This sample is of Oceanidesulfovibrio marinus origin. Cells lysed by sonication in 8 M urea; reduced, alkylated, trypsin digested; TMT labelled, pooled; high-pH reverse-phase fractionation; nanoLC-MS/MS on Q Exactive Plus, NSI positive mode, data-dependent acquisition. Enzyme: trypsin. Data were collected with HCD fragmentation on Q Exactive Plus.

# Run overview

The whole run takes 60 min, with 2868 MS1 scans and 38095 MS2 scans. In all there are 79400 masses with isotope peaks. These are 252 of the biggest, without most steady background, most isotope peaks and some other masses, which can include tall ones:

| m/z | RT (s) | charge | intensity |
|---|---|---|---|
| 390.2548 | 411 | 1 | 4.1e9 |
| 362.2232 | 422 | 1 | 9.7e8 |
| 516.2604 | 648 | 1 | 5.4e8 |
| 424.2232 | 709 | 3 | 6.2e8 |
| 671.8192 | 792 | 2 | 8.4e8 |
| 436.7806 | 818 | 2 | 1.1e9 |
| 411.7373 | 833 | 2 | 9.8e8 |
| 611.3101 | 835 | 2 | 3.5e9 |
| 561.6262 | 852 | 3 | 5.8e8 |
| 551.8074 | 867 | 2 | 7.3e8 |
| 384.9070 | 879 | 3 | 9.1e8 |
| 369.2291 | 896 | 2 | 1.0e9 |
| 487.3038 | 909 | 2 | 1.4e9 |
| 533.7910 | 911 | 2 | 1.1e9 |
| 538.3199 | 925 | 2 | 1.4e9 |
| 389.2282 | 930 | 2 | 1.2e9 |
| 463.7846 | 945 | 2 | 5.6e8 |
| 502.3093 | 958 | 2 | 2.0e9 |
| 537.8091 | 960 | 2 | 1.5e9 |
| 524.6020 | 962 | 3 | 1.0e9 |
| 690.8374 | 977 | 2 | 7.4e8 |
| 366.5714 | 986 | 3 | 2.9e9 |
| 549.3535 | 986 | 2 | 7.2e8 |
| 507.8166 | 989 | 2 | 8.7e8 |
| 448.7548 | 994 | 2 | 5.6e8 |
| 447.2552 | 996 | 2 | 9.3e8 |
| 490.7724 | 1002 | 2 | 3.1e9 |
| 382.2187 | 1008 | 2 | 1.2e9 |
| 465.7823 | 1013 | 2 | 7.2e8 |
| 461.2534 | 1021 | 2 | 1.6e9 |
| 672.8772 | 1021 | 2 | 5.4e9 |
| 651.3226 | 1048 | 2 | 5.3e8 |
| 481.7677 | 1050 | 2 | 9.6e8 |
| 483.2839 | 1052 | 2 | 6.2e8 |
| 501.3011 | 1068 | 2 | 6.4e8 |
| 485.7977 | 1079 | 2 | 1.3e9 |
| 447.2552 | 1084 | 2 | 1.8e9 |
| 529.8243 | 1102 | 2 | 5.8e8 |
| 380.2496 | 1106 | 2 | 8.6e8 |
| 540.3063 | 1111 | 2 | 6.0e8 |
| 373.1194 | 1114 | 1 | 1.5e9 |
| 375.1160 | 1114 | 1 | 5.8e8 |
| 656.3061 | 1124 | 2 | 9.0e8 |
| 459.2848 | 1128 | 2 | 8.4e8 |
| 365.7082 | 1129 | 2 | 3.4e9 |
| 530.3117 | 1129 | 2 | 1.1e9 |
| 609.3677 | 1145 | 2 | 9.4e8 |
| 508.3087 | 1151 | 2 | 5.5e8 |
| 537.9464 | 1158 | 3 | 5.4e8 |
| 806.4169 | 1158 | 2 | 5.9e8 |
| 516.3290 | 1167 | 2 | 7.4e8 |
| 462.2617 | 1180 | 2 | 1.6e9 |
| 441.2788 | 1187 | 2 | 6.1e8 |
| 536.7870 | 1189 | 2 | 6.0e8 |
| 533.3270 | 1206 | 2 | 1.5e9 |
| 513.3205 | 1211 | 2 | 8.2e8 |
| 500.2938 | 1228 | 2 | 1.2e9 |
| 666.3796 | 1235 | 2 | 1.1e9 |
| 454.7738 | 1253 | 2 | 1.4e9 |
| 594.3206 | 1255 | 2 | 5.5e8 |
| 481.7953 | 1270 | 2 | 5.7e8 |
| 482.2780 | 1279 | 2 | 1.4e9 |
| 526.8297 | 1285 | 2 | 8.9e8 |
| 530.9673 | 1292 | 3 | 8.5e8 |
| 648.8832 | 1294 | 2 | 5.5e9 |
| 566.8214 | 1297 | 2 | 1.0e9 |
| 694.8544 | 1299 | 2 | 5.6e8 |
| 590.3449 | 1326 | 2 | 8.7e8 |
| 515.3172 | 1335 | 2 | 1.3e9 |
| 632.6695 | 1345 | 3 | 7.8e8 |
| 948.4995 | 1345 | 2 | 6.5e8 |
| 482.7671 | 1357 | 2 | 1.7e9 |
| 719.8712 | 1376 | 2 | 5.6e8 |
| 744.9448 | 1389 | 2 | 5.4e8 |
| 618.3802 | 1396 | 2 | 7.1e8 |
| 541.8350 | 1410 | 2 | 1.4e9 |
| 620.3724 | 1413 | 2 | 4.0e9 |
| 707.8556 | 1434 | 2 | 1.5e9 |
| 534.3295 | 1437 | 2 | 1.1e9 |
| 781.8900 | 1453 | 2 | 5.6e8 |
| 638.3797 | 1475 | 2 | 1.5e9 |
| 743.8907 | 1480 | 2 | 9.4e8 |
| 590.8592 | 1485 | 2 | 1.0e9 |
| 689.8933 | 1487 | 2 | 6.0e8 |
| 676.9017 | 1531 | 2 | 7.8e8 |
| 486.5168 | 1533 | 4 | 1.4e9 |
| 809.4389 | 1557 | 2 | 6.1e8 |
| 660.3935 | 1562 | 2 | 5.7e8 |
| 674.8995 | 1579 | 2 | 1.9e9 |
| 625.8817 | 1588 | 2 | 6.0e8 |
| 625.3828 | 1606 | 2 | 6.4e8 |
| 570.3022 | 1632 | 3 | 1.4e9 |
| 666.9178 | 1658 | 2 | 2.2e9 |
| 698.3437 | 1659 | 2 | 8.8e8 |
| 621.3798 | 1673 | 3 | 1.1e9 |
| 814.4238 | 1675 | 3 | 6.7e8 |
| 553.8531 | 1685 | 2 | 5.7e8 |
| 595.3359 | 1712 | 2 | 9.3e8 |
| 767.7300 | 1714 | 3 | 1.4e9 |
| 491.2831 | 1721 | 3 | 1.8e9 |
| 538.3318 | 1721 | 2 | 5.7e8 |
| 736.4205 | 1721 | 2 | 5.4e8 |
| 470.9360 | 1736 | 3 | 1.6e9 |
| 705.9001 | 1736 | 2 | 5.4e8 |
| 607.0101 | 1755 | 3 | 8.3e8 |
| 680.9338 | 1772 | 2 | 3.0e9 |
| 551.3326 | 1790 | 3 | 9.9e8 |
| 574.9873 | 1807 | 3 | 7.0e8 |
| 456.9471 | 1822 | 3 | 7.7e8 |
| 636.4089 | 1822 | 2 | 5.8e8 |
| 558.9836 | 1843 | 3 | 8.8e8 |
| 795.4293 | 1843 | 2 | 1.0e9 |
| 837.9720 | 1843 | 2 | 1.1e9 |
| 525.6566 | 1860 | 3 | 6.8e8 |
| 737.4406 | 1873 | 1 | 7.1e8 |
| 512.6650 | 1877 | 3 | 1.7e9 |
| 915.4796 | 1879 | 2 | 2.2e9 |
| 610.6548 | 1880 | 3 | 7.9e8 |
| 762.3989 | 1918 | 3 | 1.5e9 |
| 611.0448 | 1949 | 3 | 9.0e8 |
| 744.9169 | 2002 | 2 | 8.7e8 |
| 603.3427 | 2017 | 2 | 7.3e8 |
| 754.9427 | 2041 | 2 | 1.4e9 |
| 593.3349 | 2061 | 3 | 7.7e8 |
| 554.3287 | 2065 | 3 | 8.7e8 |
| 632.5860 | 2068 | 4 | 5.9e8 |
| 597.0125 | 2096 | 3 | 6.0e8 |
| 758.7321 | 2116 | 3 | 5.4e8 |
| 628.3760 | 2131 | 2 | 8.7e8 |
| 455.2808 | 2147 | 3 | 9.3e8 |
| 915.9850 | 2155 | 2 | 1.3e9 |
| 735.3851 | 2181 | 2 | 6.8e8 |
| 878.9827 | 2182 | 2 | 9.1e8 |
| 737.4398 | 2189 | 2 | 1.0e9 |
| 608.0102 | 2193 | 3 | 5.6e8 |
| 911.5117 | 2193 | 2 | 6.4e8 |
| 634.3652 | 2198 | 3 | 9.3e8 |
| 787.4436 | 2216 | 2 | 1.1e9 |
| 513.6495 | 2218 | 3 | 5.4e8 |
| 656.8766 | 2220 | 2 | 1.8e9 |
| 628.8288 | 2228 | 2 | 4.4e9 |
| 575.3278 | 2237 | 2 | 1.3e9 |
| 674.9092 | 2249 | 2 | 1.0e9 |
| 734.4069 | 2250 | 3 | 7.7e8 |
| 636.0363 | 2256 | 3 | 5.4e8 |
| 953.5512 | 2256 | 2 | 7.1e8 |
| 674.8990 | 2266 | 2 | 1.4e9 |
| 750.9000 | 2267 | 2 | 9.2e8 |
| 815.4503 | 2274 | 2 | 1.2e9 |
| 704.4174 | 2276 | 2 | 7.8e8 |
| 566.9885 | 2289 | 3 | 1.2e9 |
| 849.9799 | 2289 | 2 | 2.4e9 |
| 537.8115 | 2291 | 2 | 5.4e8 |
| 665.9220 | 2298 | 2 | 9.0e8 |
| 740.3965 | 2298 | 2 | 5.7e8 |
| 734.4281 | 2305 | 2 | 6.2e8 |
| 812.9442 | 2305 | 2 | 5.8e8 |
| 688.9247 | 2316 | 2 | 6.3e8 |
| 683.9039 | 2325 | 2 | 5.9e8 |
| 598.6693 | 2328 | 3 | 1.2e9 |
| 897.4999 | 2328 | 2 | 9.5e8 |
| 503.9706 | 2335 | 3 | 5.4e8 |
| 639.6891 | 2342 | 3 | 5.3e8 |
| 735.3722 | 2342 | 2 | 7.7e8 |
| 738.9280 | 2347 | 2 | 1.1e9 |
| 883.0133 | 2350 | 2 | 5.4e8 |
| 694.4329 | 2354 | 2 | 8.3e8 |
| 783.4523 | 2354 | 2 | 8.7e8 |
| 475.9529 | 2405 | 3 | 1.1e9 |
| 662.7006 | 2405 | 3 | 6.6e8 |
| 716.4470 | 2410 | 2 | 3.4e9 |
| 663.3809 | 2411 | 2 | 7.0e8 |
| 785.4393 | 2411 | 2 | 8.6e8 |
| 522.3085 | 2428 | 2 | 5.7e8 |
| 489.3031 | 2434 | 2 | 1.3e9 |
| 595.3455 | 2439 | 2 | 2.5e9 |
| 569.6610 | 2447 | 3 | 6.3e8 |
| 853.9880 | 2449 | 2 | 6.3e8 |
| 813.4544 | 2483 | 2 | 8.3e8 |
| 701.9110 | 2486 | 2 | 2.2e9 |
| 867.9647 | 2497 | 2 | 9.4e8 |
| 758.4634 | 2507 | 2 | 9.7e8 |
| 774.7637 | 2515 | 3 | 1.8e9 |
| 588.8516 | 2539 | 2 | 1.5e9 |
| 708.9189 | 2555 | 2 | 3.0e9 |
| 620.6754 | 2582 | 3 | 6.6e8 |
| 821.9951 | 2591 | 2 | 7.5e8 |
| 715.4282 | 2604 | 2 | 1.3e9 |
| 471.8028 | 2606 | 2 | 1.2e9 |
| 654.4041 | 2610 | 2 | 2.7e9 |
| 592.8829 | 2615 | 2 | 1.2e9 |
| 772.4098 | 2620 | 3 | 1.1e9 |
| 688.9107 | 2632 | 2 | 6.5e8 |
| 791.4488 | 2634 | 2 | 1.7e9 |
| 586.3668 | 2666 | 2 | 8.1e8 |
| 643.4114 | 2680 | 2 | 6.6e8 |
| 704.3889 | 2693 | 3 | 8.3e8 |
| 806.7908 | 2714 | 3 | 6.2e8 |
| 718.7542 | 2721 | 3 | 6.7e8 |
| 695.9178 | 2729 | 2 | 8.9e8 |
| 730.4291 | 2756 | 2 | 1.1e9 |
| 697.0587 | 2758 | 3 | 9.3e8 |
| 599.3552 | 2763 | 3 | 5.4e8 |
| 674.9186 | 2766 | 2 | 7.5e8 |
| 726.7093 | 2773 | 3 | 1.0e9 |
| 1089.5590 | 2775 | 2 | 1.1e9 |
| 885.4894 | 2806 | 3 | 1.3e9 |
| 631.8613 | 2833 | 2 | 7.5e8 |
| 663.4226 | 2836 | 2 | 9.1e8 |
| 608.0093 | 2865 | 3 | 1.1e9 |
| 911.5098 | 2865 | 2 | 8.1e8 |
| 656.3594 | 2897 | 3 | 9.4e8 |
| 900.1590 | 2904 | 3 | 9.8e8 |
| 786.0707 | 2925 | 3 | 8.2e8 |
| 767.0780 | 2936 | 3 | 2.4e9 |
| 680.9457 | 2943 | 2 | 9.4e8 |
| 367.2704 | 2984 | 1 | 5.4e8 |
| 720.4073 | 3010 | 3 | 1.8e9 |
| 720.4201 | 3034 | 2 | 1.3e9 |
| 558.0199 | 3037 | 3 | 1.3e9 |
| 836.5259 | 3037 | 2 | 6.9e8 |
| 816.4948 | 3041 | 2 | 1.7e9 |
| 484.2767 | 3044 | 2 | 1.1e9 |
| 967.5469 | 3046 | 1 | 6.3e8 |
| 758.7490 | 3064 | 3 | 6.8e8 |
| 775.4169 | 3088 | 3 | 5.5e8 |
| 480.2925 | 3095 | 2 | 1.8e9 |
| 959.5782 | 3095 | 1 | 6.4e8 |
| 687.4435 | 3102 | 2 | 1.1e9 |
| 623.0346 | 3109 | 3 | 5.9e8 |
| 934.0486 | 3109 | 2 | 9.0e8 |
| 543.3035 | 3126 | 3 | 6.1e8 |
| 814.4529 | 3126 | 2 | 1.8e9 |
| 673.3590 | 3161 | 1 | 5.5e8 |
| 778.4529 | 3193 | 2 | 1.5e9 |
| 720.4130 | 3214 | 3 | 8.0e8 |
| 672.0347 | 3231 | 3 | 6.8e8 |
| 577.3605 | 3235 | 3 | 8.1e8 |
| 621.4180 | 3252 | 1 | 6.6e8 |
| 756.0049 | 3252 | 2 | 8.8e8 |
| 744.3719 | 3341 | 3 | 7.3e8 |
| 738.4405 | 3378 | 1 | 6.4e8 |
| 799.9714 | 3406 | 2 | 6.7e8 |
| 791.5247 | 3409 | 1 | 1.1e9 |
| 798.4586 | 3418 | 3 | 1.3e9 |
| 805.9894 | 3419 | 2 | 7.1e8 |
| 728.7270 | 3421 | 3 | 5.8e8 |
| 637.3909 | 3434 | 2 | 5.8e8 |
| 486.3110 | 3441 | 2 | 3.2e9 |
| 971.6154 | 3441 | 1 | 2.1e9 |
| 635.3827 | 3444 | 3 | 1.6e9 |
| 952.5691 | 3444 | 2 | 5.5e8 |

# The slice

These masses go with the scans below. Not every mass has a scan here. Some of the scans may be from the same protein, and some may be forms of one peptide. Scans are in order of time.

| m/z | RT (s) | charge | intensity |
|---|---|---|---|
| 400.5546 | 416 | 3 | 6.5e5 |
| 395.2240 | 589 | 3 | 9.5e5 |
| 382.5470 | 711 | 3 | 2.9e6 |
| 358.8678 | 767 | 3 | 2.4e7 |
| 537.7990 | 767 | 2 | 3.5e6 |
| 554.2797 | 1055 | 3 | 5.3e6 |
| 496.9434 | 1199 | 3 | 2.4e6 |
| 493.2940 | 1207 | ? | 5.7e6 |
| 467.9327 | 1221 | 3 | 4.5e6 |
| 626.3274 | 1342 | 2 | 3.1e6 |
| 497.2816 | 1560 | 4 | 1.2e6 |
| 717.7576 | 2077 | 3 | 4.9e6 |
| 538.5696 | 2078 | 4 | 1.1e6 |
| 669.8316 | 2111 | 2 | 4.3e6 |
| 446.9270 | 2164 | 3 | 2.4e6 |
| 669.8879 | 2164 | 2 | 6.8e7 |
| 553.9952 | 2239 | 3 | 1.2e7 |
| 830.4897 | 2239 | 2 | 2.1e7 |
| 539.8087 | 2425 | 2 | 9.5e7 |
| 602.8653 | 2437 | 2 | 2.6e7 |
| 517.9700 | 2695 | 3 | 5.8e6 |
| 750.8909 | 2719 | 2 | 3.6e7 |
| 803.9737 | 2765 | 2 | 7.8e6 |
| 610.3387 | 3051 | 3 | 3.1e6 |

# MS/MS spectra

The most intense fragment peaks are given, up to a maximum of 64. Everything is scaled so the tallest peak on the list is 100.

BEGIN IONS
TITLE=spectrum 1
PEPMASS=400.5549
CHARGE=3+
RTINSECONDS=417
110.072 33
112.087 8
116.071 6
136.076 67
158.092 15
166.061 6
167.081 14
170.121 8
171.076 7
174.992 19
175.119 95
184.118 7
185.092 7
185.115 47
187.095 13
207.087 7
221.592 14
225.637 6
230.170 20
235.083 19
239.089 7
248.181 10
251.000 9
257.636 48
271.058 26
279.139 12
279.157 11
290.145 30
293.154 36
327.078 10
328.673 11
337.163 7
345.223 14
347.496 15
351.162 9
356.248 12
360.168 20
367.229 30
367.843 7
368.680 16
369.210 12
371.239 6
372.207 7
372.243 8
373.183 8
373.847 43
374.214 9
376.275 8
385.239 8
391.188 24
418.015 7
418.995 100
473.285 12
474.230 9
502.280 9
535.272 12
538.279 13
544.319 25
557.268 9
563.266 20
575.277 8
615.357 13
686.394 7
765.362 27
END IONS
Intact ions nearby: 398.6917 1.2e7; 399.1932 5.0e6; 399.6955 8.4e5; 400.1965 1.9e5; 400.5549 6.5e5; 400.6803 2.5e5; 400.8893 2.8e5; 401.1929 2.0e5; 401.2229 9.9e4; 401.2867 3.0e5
Labelled peaks: 175.119: y1 +R, 345.223: y3 +AV, 473.285: y4 +Q, 544.319: y5 +A, 615.357: y6 +A, 686.394: y7 +A, 367.229: b1 +(tmt)-H, 184.118: b1++, 257.636: b2++ +M(ox), 293.154: b3++ +A, 328.673: b4++ +A, 158.092: y1-NH3, 110.072: imm. H, 112.087: imm. R-NH3, 230.170: intact tag
Leading candidate: (tmt)-HM(ox)AAAQAVR
Estimated confidence: 99%
Protein: Elongation factor G (fusA, A0A6P1ZMF2)

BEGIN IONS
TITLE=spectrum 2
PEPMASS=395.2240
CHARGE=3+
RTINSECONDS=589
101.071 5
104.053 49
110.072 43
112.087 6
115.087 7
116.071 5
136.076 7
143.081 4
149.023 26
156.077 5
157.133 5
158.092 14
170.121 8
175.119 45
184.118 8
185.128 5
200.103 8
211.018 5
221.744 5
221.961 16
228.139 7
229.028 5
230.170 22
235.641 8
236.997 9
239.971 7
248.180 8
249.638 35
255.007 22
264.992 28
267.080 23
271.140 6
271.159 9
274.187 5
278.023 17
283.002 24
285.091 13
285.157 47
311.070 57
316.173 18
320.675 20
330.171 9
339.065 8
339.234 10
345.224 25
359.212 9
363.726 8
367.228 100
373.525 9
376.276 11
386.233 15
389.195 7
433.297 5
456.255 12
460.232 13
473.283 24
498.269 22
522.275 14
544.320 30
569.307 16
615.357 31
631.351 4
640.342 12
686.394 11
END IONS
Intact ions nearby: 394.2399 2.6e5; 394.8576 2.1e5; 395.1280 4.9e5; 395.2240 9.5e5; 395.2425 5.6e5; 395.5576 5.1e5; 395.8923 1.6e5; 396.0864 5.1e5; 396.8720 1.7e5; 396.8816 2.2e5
Relative to scan 1, the neutral mass is about 15.99 Da lighter. Shared peaks include scan 1's b1, b1++, y1, y3, y4, y5, y6 and y7. Shifted by that mass, divided by the ion's charge: that scan's b2++ to 249.638, b3++ to 285.157, b4++ to 320.675.
Labelled peaks: 175.119: y1 +R, 274.187: y2 +V, 345.224: y3 +A, 473.283: y4 +Q, 544.320: y5 +A, 615.357: y6 +A, 686.394: y7 +A, 367.228: b1 +(tmt)-H, 184.118: b1++, 498.269: b2 +M, 249.638: b2++, 569.307: b3 +A, 285.157: b3++, 640.342: b4 +A, 320.675: b4++, 158.092: y1-NH3, 456.255: y4-NH3, 339.234: a1, 115.087: int AA-CO, 143.081: int AA, 200.103: int AQ, 271.140: int AAQ, 101.071: imm. Q, 104.053: imm. M, 110.072: imm. H, 112.087: imm. R-NH3, 230.170: intact tag
Leading candidate: (tmt)-HMAAAQAVR
Estimated confidence: 99%
Protein: Elongation factor G (fusA, A0A6P1ZMF2)

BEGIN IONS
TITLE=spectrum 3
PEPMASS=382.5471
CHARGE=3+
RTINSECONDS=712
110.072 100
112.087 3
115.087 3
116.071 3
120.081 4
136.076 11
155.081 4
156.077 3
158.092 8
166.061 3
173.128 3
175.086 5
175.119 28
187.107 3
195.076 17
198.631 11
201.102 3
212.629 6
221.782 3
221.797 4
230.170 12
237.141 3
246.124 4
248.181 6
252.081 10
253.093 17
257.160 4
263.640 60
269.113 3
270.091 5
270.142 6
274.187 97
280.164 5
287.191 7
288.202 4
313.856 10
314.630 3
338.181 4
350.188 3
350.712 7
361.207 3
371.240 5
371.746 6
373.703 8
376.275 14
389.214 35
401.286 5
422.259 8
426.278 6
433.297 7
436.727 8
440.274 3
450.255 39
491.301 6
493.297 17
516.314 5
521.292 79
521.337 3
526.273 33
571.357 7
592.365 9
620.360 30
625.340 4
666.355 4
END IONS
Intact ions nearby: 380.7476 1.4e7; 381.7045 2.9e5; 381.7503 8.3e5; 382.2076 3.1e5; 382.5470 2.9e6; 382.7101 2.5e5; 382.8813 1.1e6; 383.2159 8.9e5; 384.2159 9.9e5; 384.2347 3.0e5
Labelled peaks: 175.119: y1 +R, 274.187: y2 +V, 389.214: y3 +D, 526.273: y4 +H, 263.640: y4++, 625.340: y5 +V, 287.191: b1 +(tmt)-G, 450.255: b2 +Y, 521.292: b3 +A, 620.360: b4 +V, 436.727: b6++ +HD, 158.092: y1-NH3, 257.160: y2-NH3, 422.259: a2, 493.297: a3, 592.365: a4, 253.093: int HD, 110.072: imm. H, 112.087: imm. R-NH3, 136.076: imm. Y, 230.170: intact tag
Leading candidate: (tmt)-GYAVHDVR
Estimated confidence: 99%
Protein: Elongation factor G (fusA, A0A6P1ZMF2)

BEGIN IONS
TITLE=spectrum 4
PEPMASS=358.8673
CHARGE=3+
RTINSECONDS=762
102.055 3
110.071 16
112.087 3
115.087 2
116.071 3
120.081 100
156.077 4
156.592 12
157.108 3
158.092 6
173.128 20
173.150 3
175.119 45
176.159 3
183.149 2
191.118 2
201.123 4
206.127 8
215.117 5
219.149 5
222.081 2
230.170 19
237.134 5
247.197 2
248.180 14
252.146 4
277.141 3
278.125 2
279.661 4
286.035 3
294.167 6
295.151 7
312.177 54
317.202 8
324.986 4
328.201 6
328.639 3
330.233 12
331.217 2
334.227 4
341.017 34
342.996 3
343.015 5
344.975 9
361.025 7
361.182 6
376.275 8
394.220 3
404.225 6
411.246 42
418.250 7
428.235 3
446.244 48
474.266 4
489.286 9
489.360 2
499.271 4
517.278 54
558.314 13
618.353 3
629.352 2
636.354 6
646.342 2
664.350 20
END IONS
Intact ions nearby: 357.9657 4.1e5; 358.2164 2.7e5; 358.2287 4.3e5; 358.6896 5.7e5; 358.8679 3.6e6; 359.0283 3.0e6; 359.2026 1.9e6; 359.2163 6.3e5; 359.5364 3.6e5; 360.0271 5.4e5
Labelled peaks: 175.119: y1 +R, 312.177: y2 +H, 156.592: y2++, 411.246: y3 +V, 206.127: y3++, 558.314: y4 +F, 279.661: y4++, 629.352: y5 +A, 317.202: b1 +(tmt)-S, 446.244: b2 +E, 517.278: b3 +A, 664.350: b4 +F, 157.108: y1-H2O, 158.092: y1-NH3, 294.167: y2-H2O, 295.151: y2-NH3, 394.220: y3-NH3, 428.235: b2-H2O, 499.271: b3-H2O, 646.342: b4-H2O, 418.250: a2, 489.286: a3, 636.354: a4, 237.134: int VH, 102.055: imm. E, 110.071: imm. H, 112.087: imm. R-NH3, 120.081: imm. F, 230.170: intact tag
Leading candidate: (tmt)-SEAFVHR
Estimated confidence: 99%
Protein: mannose-1-phosphate guanylyltransferase (E8L03_01180, A0ABX6NCU4)

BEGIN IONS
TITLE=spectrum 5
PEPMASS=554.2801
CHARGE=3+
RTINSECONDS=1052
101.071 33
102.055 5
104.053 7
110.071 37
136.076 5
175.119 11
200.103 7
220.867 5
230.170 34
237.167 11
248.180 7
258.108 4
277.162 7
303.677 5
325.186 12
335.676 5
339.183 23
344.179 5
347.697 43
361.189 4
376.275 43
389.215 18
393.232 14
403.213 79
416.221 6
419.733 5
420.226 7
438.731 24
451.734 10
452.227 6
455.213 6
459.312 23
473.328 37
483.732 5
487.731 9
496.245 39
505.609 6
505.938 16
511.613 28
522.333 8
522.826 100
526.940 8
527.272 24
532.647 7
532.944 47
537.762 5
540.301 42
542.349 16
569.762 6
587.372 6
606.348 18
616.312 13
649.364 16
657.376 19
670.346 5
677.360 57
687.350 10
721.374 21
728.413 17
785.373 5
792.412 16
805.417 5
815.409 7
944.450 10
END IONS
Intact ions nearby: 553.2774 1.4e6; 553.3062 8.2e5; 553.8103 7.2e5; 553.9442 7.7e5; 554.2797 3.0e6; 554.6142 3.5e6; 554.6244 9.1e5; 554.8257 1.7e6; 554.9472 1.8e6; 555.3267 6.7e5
Labelled peaks: 376.275: y1 +K(tmt), 670.346: y3 +M(ox)M(ox), 335.676: y3++, 785.373: y4 +D, 393.232: b1 +(tmt)-Y, 540.301: b2 +F, 677.360: b3 +H, 339.183: b3++, 805.417: b4 +Q, 403.213: b4++, 438.731: b5++ +A, 496.245: b6++ +D, 569.762: b7++ +M(ox), 459.312: y2-CH4SO, 606.348: y3-CH4SO, 303.677: y3-CH4SO++, 721.374: y4-CH4SO, 792.412: y5-CH4SO, 483.732: y6-H2O++, 487.731: b6-NH3++, 649.364: a3, 532.944: precursor-CH4SO+++, 101.071: imm. Q, 104.053: imm. M, 110.071: imm. H, 136.076: imm. Y, 230.170: intact tag
Leading candidate: (tmt)-YFHQADM(ox)M(ox)K(tmt)
Estimated confidence: 99%
Protein: Small ribosomal subunit protein uS4 (rpsD, A0A6P1ZCP6)

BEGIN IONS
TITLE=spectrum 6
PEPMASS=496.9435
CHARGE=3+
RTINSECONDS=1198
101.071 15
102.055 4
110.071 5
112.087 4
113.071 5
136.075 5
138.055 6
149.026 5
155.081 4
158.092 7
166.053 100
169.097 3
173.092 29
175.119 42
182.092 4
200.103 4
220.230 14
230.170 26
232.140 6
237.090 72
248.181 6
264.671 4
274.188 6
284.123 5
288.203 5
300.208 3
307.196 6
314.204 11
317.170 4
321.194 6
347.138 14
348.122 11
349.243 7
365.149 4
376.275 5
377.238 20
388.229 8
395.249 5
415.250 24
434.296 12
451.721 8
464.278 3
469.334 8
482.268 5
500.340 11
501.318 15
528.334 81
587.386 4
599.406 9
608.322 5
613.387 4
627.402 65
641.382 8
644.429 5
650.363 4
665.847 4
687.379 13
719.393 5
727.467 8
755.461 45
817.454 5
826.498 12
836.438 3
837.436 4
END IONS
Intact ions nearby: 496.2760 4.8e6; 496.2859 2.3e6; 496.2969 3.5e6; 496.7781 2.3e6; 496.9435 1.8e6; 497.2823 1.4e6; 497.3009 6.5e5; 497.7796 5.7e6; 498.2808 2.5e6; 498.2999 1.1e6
Labelled peaks: 175.119: y1 +R, 274.188: y2 +V, 587.386: y5 +VLT, 317.170: b3++ +(tmt)-SC(cam)R, 451.721: b6++ +PGD, 608.322: b9++ +VLT, 158.092: y1-NH3, 112.087: imm. R-NH3, 230.170: intact tag
Leading candidate: (tmt)-SC(cam)RPGDVLTVR
Estimated confidence: 35%
Protein: Small ribosomal subunit protein uS4 (rpsD, A0A6P1ZCP6), if the peptide is right

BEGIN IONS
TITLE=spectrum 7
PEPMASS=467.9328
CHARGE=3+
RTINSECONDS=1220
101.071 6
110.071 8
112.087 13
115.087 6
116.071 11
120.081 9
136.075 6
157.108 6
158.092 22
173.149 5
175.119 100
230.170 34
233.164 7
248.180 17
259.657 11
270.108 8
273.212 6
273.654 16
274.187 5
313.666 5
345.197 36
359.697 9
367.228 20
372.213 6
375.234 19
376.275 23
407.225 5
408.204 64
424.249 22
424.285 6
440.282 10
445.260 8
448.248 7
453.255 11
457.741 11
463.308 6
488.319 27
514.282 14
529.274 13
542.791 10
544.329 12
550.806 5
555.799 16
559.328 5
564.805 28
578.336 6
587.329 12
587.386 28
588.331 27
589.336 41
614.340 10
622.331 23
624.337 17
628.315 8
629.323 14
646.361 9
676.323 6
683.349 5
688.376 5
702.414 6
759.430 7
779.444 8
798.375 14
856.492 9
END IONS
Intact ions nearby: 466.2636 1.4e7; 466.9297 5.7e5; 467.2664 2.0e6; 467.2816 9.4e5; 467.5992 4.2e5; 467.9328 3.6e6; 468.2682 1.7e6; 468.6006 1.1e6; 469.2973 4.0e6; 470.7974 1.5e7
Labelled peaks: 175.119: y1 +R, 274.187: y2 +V, 375.234: y3 +T, 488.319: y4 +L, 587.386: y5 +V, 702.414: y6 +D, 759.430: y7 +G, 856.492: y8 +P, 273.654: b2++ +(tmt)-C(cam)R, 408.204: b5++ +PGD, 457.741: b6++ +V, 514.282: b7++ +L, 564.805: b8++ +T, 614.340: b9++ +V, 157.108: y1-H2O, 158.092: y1-NH3, 529.274: b2-NH3, 313.666: b3-NH3++, 683.349: b4-NH3, 798.375: b5-NH3, 555.799: b8-H2O++, 270.108: int PGD, 112.087: imm. R-NH3, 230.170: intact tag
Leading candidate: (tmt)-C(cam)RPGDVLTVR
Estimated confidence: 99%
Protein: Small ribosomal subunit protein uS4 (rpsD, A0A6P1ZCP6)

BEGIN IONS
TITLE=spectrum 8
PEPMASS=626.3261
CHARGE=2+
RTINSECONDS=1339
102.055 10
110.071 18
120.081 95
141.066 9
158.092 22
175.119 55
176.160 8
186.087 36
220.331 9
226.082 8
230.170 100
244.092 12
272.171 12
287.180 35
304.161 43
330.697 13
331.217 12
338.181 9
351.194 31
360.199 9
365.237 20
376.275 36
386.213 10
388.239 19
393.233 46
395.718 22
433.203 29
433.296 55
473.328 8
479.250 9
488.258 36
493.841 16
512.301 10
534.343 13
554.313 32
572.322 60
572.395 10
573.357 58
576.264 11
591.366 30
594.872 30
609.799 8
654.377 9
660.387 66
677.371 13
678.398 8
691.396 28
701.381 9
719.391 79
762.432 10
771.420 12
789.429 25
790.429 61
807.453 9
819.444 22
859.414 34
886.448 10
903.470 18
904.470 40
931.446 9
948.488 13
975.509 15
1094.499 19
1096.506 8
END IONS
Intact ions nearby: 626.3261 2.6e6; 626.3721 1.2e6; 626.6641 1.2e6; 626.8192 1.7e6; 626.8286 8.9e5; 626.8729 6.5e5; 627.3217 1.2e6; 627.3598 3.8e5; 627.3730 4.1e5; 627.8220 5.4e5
Labelled peaks: 175.119: y1 +R, 304.161: y2 +E, 433.203: y3 +E, 859.414: y7, 393.233: b1 +(tmt)-Y, 819.444: b5, 948.488: b6 +E, 158.092: y1-NH3, 365.237: a1, 102.055: imm. E, 230.170: intact tag
Leading candidate: (tmt)-YPLTDEER
Estimated confidence: 99%
Protein: Elongation factor G (fusA, A0A6P1ZMF2)

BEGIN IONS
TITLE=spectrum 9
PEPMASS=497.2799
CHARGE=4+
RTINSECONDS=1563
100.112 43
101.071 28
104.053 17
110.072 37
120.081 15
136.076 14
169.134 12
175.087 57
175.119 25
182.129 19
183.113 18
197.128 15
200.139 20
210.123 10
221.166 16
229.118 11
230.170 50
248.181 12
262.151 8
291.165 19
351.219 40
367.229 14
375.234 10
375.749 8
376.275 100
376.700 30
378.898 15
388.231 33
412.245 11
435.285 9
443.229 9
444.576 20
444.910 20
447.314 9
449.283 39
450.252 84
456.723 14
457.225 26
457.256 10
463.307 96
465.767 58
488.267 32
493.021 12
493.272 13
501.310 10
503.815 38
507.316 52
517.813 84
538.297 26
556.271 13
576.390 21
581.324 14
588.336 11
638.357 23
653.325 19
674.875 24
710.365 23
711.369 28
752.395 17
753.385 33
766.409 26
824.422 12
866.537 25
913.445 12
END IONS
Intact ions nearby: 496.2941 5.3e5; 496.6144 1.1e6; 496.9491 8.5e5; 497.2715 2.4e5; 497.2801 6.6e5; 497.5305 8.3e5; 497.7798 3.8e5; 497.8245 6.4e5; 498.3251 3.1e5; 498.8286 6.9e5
Labelled peaks: 376.275: y1 +K(tmt), 507.316: y2 +M, 638.357: y3 +M, 753.385: y4 +D, 824.422: y5 +A, 375.749: b2++ +(tmt)-K(tmt)Y, 449.283: b3++ +F, 517.813: b4++ +H, 388.231: b5+++ +Q, 674.875: b7++ +AD, 450.252: b7+++, 493.021: precursor-NH3++++, 101.071: imm. Q, 104.053: imm. M, 110.072: imm. H, 120.081: imm. F, 136.076: imm. Y, 230.170: intact tag, 493.272: precursor-NH3++++ isotope
Leading candidate: (tmt)-K(tmt)YFHQADMMK(tmt)
Estimated confidence: 99%
Protein: Small ribosomal subunit protein uS4 (rpsD, A0A6P1ZCP6)

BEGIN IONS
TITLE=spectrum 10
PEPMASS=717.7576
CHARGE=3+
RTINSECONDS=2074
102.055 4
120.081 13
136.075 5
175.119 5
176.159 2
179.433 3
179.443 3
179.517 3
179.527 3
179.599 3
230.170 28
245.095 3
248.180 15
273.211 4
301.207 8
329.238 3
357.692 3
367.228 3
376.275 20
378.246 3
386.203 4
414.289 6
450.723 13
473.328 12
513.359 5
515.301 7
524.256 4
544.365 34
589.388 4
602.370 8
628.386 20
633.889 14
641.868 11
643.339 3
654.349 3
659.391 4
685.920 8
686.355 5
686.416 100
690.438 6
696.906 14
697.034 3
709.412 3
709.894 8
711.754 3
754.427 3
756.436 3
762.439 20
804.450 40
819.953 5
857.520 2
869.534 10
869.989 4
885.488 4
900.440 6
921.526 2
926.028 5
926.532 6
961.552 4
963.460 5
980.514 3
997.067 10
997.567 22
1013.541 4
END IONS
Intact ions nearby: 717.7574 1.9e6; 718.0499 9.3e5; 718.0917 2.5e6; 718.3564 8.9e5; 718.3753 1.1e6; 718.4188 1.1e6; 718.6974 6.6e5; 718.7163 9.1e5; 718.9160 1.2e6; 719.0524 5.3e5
Labelled peaks: 376.275: y1 +K(tmt), 473.328: y2 +P, 544.365: y3 +A, 659.391: y4 +D, 869.534: y6 +PI, 633.889: y10++, 762.439: y12++ +QE, 819.953: y13++ +D, 926.028: y15++ +LV, 301.207: b1 +(tmt)-A, 414.289: b2 +L, 513.359: b3 +V, 628.386: b4 +D, 885.488: b6 +QE, 1013.541: b8 +GA, 641.868: b10++ +IR, 804.450: b13++ +PID, 273.211: a1, 711.754: precursor-H2O+++, 102.055: imm. E, 230.170: intact tag, 926.532: y15++ isotope
Leading candidate: (tmt)-ALVDQEGAIRPIDAPK(tmt)
Estimated confidence: 99%
Protein: Uncharacterized protein (DQK91_03240, A0A6P1ZKS8)

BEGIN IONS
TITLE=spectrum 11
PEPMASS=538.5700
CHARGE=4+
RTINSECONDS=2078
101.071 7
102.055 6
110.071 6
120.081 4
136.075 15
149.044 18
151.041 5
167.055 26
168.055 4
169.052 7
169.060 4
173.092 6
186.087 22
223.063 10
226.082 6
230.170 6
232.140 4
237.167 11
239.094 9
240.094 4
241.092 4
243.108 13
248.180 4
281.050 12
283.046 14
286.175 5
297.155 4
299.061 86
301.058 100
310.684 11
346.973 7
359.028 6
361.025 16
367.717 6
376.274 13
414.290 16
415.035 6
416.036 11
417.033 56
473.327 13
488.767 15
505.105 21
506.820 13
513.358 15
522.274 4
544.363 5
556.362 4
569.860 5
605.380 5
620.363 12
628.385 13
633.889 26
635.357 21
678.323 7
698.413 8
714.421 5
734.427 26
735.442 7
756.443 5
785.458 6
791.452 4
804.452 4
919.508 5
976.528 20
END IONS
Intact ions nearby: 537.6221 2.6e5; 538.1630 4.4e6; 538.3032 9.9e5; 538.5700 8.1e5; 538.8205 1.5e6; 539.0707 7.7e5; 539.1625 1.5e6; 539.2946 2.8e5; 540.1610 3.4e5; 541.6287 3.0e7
The same neutral mass as scan 10, in a different charge state and at about the same time. Shared peaks include that scan's b2, b3, b4, b13++, y1, y2, y3 and y10++.
Labelled peaks: 376.274: y1 +K(tmt), 473.327: y2 +P, 237.167: y2++, 544.363: y3 +A, 569.860: y8++, 605.380: y9++ +A, 633.889: y10++ +G, 698.413: y11++ +E, 414.290: b2 +(tmt)-AL, 513.358: b3 +V, 628.385: b4 +D, 756.443: b5 +Q, 804.452: b13++, 101.071: imm. Q, 102.055: imm. E, 230.170: intact tag
Leading candidate: (tmt)-ALVDQEGAIRPIDAPK(tmt)
Estimated confidence: 99%
Protein: Uncharacterized protein (DQK91_03240, A0A6P1ZKS8)

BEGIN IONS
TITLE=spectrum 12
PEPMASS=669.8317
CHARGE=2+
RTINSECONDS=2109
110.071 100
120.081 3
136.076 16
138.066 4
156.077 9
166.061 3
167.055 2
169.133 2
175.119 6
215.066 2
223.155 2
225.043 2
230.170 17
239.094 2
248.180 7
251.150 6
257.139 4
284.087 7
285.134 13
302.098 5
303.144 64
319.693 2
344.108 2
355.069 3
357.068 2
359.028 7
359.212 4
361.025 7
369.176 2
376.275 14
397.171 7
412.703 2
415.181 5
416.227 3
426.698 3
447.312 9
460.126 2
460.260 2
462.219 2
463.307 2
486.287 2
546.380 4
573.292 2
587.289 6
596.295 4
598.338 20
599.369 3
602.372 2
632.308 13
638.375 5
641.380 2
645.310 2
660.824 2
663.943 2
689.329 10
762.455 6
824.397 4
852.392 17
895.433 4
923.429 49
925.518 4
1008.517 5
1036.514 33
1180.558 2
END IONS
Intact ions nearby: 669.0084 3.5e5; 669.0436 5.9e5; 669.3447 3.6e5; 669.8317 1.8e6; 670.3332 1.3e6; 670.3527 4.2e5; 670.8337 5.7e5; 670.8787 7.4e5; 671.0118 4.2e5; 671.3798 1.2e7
Labelled peaks: 303.144: y2 +HF, 416.227: y3 +I, 359.212: b1 +(tmt)-E, 460.260: b2 +T, 632.308: b4 +GD, 689.329: b5 +G, 852.392: b6 +Y, 923.429: b7 +A, 1036.514: b8 +I, 587.289: b9++ +H, 285.134: y2-H2O, 824.397: a6, 895.433: a7, 1008.517: a8, 660.824: precursor-H2O++, 223.155: int IH-CO, 251.150: int IH, 110.071: imm. H, 120.081: imm. F, 136.076: imm. Y, 230.170: intact tag
Leading candidate: (tmt)-ETGDGYAIHF
Estimated confidence: 99%
Protein: Uncharacterized protein (DQK91_03240, A0A6P1ZKS8)

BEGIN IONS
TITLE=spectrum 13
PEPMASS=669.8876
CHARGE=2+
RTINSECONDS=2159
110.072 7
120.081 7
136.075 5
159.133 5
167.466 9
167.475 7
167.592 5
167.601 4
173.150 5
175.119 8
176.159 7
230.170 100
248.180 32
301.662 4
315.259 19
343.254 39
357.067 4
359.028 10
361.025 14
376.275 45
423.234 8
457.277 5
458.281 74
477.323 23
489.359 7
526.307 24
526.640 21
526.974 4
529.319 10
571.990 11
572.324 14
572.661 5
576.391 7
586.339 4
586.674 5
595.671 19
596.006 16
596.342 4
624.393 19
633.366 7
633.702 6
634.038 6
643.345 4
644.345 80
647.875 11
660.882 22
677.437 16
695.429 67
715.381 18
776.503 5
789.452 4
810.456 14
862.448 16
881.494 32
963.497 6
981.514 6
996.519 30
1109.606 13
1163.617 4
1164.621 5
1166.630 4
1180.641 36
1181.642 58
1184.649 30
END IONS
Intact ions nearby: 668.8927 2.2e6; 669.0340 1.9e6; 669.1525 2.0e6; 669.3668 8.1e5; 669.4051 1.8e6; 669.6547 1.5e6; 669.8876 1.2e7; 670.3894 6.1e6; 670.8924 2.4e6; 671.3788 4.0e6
Labelled peaks: 376.275: y1 +K(tmt), 477.323: y2 +T, 624.393: y3 +F, 695.429: y4 +A, 810.456: y5 +D, 881.494: y6 +A, 996.519: y7 +D, 343.254: b1 +(tmt)-L, 458.281: b2 +D, 529.319: b3 +A, 644.345: b4 +D, 715.381: b5 +A, 862.448: b6 +F, 963.497: b7 +T, 315.259: a1, 660.882: precursor-H2O++, 120.081: imm. F, 230.170: intact tag
Leading candidate: (tmt)-LDADAFTK(tmt)
Estimated confidence: 99%
Protein: mannose-1-phosphate guanylyltransferase (E8L03_01180, A0ABX6NCU4)

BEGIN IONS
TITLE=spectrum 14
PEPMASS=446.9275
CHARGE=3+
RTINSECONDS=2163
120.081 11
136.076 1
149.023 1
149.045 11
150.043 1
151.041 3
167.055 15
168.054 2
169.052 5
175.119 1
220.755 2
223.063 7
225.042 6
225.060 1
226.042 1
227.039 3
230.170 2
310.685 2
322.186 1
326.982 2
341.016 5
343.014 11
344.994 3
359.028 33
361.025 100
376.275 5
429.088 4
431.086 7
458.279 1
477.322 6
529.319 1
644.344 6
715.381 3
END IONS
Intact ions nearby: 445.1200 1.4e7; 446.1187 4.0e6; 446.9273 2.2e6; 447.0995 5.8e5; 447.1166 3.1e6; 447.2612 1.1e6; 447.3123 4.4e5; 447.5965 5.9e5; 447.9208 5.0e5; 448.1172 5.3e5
The same neutral mass as scan 13, in a different charge state and at about the same time. Shared peaks include scan 13's b2, b3, b4, b5, y1 and y2.
Labelled peaks: 376.275: y1 +K(tmt), 477.322: y2 +T, 458.279: b2 +(tmt)-LD, 529.319: b3 +A, 644.344: b4 +D, 715.381: b5 +A, 120.081: imm. F, 230.170: intact tag
Leading candidate: (tmt)-LDADAFTK(tmt)
Estimated confidence: 90%
Protein: mannose-1-phosphate guanylyltransferase (E8L03_01180, A0ABX6NCU4)

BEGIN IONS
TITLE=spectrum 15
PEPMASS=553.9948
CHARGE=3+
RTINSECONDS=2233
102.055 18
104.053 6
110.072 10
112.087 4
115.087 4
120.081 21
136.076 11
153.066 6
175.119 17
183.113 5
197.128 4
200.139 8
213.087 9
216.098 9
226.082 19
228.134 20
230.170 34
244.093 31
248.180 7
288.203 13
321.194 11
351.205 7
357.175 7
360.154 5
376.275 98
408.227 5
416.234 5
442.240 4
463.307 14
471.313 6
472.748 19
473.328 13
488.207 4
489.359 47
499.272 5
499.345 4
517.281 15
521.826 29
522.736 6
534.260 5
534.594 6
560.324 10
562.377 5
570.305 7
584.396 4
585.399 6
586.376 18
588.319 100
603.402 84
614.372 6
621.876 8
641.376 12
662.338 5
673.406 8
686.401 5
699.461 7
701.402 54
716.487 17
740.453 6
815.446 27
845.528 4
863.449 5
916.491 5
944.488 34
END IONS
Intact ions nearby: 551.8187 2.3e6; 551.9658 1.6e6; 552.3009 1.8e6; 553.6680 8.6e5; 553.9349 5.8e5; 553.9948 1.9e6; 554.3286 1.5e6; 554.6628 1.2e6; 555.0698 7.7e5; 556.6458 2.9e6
Labelled peaks: 376.275: y1 +K(tmt), 489.359: y2 +L, 603.402: y3 +N, 716.487: y4 +L, 845.528: y5 +E, 416.234: b2 +(tmt)-GE, 517.281: b3 +T, 588.319: b4 +A, 701.402: b5 +I, 815.446: b6 +N, 944.488: b7 +E, 586.376: y3-NH3, 699.461: y4-NH3, 499.272: b3-H2O, 570.305: b4-H2O, 560.324: a4, 673.406: a5, 916.491: a7, 200.139: int IN-CO, 216.098: int NE-CO, 226.082: int NE-H2O, 228.134: int IN, 244.093: int NE, 357.175: int INE, 102.055: imm. E, 230.170: intact tag
Leading candidate: (tmt)-GETAINELNLK(tmt)
Estimated confidence: 99%
Protein: Uncharacterized protein (DQK91_03240, A0A6P1ZKS8)

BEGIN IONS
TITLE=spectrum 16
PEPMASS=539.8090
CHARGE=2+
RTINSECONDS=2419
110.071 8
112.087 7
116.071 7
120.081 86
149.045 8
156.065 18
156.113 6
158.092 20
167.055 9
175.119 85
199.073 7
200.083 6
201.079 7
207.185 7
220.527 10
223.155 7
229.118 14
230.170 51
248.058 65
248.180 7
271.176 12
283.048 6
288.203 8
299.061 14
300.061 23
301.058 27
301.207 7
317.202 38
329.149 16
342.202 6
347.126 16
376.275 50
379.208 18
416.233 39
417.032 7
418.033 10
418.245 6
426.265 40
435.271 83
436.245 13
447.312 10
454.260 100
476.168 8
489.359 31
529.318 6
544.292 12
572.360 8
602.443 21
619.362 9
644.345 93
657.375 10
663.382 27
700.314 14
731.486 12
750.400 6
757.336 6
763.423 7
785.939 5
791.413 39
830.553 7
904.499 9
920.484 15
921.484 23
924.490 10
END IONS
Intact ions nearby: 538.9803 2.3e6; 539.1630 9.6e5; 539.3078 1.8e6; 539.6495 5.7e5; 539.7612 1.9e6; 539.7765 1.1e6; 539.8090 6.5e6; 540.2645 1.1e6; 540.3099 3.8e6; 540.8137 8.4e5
Labelled peaks: 175.119: y1 +R, 288.203: y2 +L, 435.271: y3 +F, 663.382: y5 +LD, 301.207: b1 +(tmt)-A, 416.233: b2 +D, 529.318: b3 +L, 644.345: b4 +D, 791.413: b5 +F, 904.499: b6 +L, 158.092: y1-NH3, 271.176: y2-NH3, 418.245: y3-NH3, 763.423: a5, 112.087: imm. R-NH3, 120.081: imm. F, 230.170: intact tag
Leading candidate: (tmt)-ADLDFLR
Estimated confidence: 99%
Protein: mannose-1-phosphate guanylyltransferase (E8L03_01180, A0ABX6NCU4)

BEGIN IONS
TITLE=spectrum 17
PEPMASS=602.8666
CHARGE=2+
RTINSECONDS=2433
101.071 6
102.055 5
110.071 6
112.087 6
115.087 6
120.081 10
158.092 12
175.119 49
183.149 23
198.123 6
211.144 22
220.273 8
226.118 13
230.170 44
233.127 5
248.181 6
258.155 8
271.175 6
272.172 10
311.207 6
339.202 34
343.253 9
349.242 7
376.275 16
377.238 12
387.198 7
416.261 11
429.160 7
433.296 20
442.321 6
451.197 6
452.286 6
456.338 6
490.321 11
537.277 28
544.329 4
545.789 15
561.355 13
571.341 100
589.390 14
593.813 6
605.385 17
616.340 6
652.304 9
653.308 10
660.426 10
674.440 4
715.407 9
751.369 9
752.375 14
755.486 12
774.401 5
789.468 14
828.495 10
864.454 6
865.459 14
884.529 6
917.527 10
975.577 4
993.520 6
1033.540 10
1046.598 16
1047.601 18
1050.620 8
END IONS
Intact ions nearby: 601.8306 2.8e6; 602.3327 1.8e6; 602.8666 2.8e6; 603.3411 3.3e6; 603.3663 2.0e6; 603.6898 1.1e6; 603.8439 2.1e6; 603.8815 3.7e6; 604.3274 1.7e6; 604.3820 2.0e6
Labelled peaks: 175.119: y1 +R, 416.261: y3 +QL, 616.340: y5 +AE, 715.407: y6 +V, 828.495: y7 +L, 377.238: b1 +(tmt)-F, 490.321: b2 +L, 589.390: b3 +V, 660.426: b4 +A, 789.468: b5 +E, 917.527: b6 +Q, 158.092: y1-NH3, 271.175: y2-NH3, 349.242: a1, 101.071: imm. Q, 102.055: imm. E, 112.087: imm. R-NH3, 120.081: imm. F, 230.170: intact tag
Leading candidate: (tmt)-FLVAEQLR
Estimated confidence: 99%
Protein: mannose-1-phosphate guanylyltransferase (E8L03_01180, A0ABX6NCU4)
Apparently also in the isolation window: (tmt)-VLYPSEDVIQGK(tmt), 3+, precursor 602.68. Ions: 376.275: y1, 433.296: y2, 442.321: b2, 561.355: y3, 605.385: b3, 674.440: y4, 1033.540: b7

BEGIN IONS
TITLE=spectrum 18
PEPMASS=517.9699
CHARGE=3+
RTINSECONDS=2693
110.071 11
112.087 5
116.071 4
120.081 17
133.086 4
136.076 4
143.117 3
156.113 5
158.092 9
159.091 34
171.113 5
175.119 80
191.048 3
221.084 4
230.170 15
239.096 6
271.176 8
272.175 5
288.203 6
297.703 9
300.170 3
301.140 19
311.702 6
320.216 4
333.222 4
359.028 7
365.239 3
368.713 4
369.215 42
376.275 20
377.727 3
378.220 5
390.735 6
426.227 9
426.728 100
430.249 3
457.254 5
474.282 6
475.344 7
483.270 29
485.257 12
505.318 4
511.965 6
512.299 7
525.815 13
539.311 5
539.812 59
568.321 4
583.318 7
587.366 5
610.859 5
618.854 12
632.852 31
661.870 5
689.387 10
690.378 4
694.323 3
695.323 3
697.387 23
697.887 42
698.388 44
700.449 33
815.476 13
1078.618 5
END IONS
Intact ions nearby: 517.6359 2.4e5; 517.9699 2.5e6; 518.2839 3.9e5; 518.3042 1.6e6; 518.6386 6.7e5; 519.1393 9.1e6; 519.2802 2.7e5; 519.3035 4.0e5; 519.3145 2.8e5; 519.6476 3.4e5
Labelled peaks: nothing assigned
Leading candidate: unknown

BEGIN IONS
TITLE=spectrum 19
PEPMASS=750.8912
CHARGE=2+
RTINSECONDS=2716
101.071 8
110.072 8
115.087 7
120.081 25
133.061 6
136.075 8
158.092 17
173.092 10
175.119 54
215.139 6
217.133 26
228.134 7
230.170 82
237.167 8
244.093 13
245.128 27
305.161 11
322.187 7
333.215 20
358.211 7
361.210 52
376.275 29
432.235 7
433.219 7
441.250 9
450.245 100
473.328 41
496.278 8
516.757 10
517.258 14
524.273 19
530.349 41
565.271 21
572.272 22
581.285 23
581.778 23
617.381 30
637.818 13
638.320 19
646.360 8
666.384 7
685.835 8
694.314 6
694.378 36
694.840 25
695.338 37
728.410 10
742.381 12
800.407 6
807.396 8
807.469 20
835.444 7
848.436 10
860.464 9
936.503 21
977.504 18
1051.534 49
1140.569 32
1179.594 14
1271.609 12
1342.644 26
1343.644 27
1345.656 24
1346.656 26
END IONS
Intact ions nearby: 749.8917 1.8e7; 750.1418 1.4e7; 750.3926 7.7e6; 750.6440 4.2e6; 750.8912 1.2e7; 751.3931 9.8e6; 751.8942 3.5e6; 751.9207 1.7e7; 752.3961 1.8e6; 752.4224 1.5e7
Labelled peaks: 175.119: y1 +R, 322.187: y2 +F, 450.245: y3 +Q, 565.271: y4 +D, 694.314: y5 +E, 807.396: y6 +L, 977.504: y8 +GI, 1140.569: y9 +Y, 361.210: b1 +(tmt)-M, 524.273: b2 +Y, 694.378: b4 +GI, 807.469: b5 +L, 936.503: b6 +E, 1051.534: b7 +D, 1179.594: b8 +Q, 158.092: y1-NH3, 305.161: y2-NH3, 432.235: y3-H2O, 433.219: y3-NH3, 333.215: a1, 496.278: a2, 666.384: a4, 742.381: precursor-NH3++, 244.093: int DQ, 101.071: imm. Q, 120.081: imm. F, 136.075: imm. Y, 230.170: intact tag
Leading candidate: (tmt)-MYGILEDQFR
Estimated confidence: 99%
Protein: Small ribosomal subunit protein uS4 (rpsD, A0A6P1ZCP6)

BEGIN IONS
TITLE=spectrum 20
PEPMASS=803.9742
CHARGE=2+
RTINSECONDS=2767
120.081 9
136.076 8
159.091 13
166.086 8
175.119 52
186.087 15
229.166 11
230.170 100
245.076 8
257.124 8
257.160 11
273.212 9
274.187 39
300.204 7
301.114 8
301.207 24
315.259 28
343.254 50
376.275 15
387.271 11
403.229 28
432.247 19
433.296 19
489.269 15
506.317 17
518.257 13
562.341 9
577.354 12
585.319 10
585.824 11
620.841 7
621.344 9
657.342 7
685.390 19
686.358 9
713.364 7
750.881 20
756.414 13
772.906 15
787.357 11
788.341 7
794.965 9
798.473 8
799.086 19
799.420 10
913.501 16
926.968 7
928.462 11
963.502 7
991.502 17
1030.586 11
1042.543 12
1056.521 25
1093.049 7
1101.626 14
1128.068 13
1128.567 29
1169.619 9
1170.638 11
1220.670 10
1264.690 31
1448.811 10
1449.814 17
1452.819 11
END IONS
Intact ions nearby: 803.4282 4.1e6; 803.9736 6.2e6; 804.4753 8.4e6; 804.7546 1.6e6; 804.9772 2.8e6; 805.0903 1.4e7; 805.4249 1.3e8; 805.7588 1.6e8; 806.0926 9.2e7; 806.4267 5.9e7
Labelled peaks: 175.119: y1 +R, 274.187: y2 +V, 387.271: y3 +I, 1030.586: y10, 1101.626: y11 +A, 1264.690: y12 +Y, 343.254: b1 +(tmt)-I, 506.317: b2 +Y, 577.354: b3 +A, 1220.670: b10, 257.160: y2-NH3, 315.259: a1, 794.965: precursor-H2O++, 136.076: imm. Y, 230.170: intact tag
Leading candidate: (tmt)-IYAGTLSVGEIVR
Estimated confidence: 99%
Protein: Elongation factor G (fusA, A0A6P1ZMF2)

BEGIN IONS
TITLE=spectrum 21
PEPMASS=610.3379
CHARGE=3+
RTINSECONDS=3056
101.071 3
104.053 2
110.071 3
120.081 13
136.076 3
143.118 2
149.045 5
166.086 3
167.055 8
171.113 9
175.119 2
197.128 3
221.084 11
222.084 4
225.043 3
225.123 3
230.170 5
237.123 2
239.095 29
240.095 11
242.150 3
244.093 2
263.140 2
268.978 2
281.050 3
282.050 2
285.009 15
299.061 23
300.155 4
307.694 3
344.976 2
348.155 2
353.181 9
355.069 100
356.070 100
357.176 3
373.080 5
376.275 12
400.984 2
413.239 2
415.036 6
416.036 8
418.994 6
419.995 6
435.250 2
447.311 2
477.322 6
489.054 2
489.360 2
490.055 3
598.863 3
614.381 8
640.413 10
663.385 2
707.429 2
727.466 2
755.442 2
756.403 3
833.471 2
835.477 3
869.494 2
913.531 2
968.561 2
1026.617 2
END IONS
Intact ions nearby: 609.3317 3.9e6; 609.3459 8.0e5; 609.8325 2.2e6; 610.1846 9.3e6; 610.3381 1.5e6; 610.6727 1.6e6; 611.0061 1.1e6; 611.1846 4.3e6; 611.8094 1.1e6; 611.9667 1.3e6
Labelled peaks: 376.275: y1 +K(tmt), 477.322: y2 +T, 614.381: y3 +H, 307.694: y3++, 727.466: y4 +I, 913.531: y6 +DA, 1026.617: y7 +L, 598.863: y9++ +AV, 663.385: y10++ +E, 171.113: b2 +LG, 242.150: b3 +A, 357.176: b4 +D, 143.118: a2, 110.071: imm. H, 120.081: imm. F, 230.170: intact tag
Leading candidate: LGADFEAVLDAIHTK(tmt)
Estimated confidence: 90%
Protein: Elongation factor G (fusA, A0A6P1ZMF2)

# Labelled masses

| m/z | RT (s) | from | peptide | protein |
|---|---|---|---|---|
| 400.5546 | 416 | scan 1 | (tmt)-HM(ox)AAAQAVR | fusA |
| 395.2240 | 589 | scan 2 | (tmt)-HMAAAQAVR | fusA |
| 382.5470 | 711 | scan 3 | (tmt)-GYAVHDVR | fusA |
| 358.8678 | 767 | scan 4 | (tmt)-SEAFVHR | mannose-1-phosphate guanylyltransferase (A0ABX6NCU4) |
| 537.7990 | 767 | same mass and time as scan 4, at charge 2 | (tmt)-SEAFVHR | mannose-1-phosphate guanylyltransferase (A0ABX6NCU4) |
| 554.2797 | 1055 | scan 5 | (tmt)-YFHQADM(ox)M(ox)K(tmt) | rpsD |
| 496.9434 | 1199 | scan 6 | (tmt)-SC(cam)RPGDVLTVR (only a guess) | rpsD, if the peptide is right |
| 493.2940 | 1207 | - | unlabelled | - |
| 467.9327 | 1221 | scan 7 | (tmt)-C(cam)RPGDVLTVR | rpsD |
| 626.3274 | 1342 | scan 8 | (tmt)-YPLTDEER | fusA |
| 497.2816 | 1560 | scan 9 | (tmt)-K(tmt)YFHQADMMK(tmt) | rpsD |
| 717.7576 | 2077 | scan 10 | (tmt)-ALVDQEGAIRPIDAPK(tmt) | Uncharacterized protein (A0A6P1ZKS8) |
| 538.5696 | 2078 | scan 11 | (tmt)-ALVDQEGAIRPIDAPK(tmt) | Uncharacterized protein (A0A6P1ZKS8) |
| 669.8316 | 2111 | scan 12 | (tmt)-ETGDGYAIHF | Uncharacterized protein (A0A6P1ZKS8) |
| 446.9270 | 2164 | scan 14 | (tmt)-LDADAFTK(tmt) | mannose-1-phosphate guanylyltransferase (A0ABX6NCU4) |
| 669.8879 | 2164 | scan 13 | (tmt)-LDADAFTK(tmt) | mannose-1-phosphate guanylyltransferase (A0ABX6NCU4) |
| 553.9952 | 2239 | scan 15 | (tmt)-GETAINELNLK(tmt) | Uncharacterized protein (A0A6P1ZKS8) |
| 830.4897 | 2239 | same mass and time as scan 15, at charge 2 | (tmt)-GETAINELNLK(tmt) | Uncharacterized protein (A0A6P1ZKS8) |
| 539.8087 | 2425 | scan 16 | (tmt)-ADLDFLR | mannose-1-phosphate guanylyltransferase (A0ABX6NCU4) |
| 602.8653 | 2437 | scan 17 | (tmt)-FLVAEQLR | mannose-1-phosphate guanylyltransferase (A0ABX6NCU4) |
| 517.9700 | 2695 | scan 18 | unlabelled | - |
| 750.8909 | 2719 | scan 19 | (tmt)-MYGILEDQFR | rpsD |
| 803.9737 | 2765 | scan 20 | (tmt)-IYAGTLSVGEIVR | fusA |
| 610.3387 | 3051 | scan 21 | LGADFEAVLDAIHTK(tmt) | fusA |

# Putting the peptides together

- Scans 1, 2, 3, 8, 20 and 21: 5 peptides of Elongation factor G (fusA, A0A6P1ZMF2). These scans cover residues 143-157, 201-208, 332-344, 558-565 and 584-592 of its 683 residues.
- Scans 4, 13, 14, 16 and 17: 4 peptides of mannose-1-phosphate guanylyltransferase (E8L03_01180, A0ABX6NCU4). These scans cover residues 63-70, 230-244 and 354-360 of its 478 residues.
- Scans 5, 7, 9 and 19: 4 peptides of Small ribosomal subunit protein uS4 (rpsD, A0A6P1ZCP6). These scans cover residues 66-85 and 139-148 of its 208 residues. Scan 6 may belong here too.
- Scans 10, 11, 12 and 15: 3 peptides of Uncharacterized protein (DQK91_03240, A0A6P1ZKS8). These scans cover residues 161-181 and 199-214 of its 270 residues.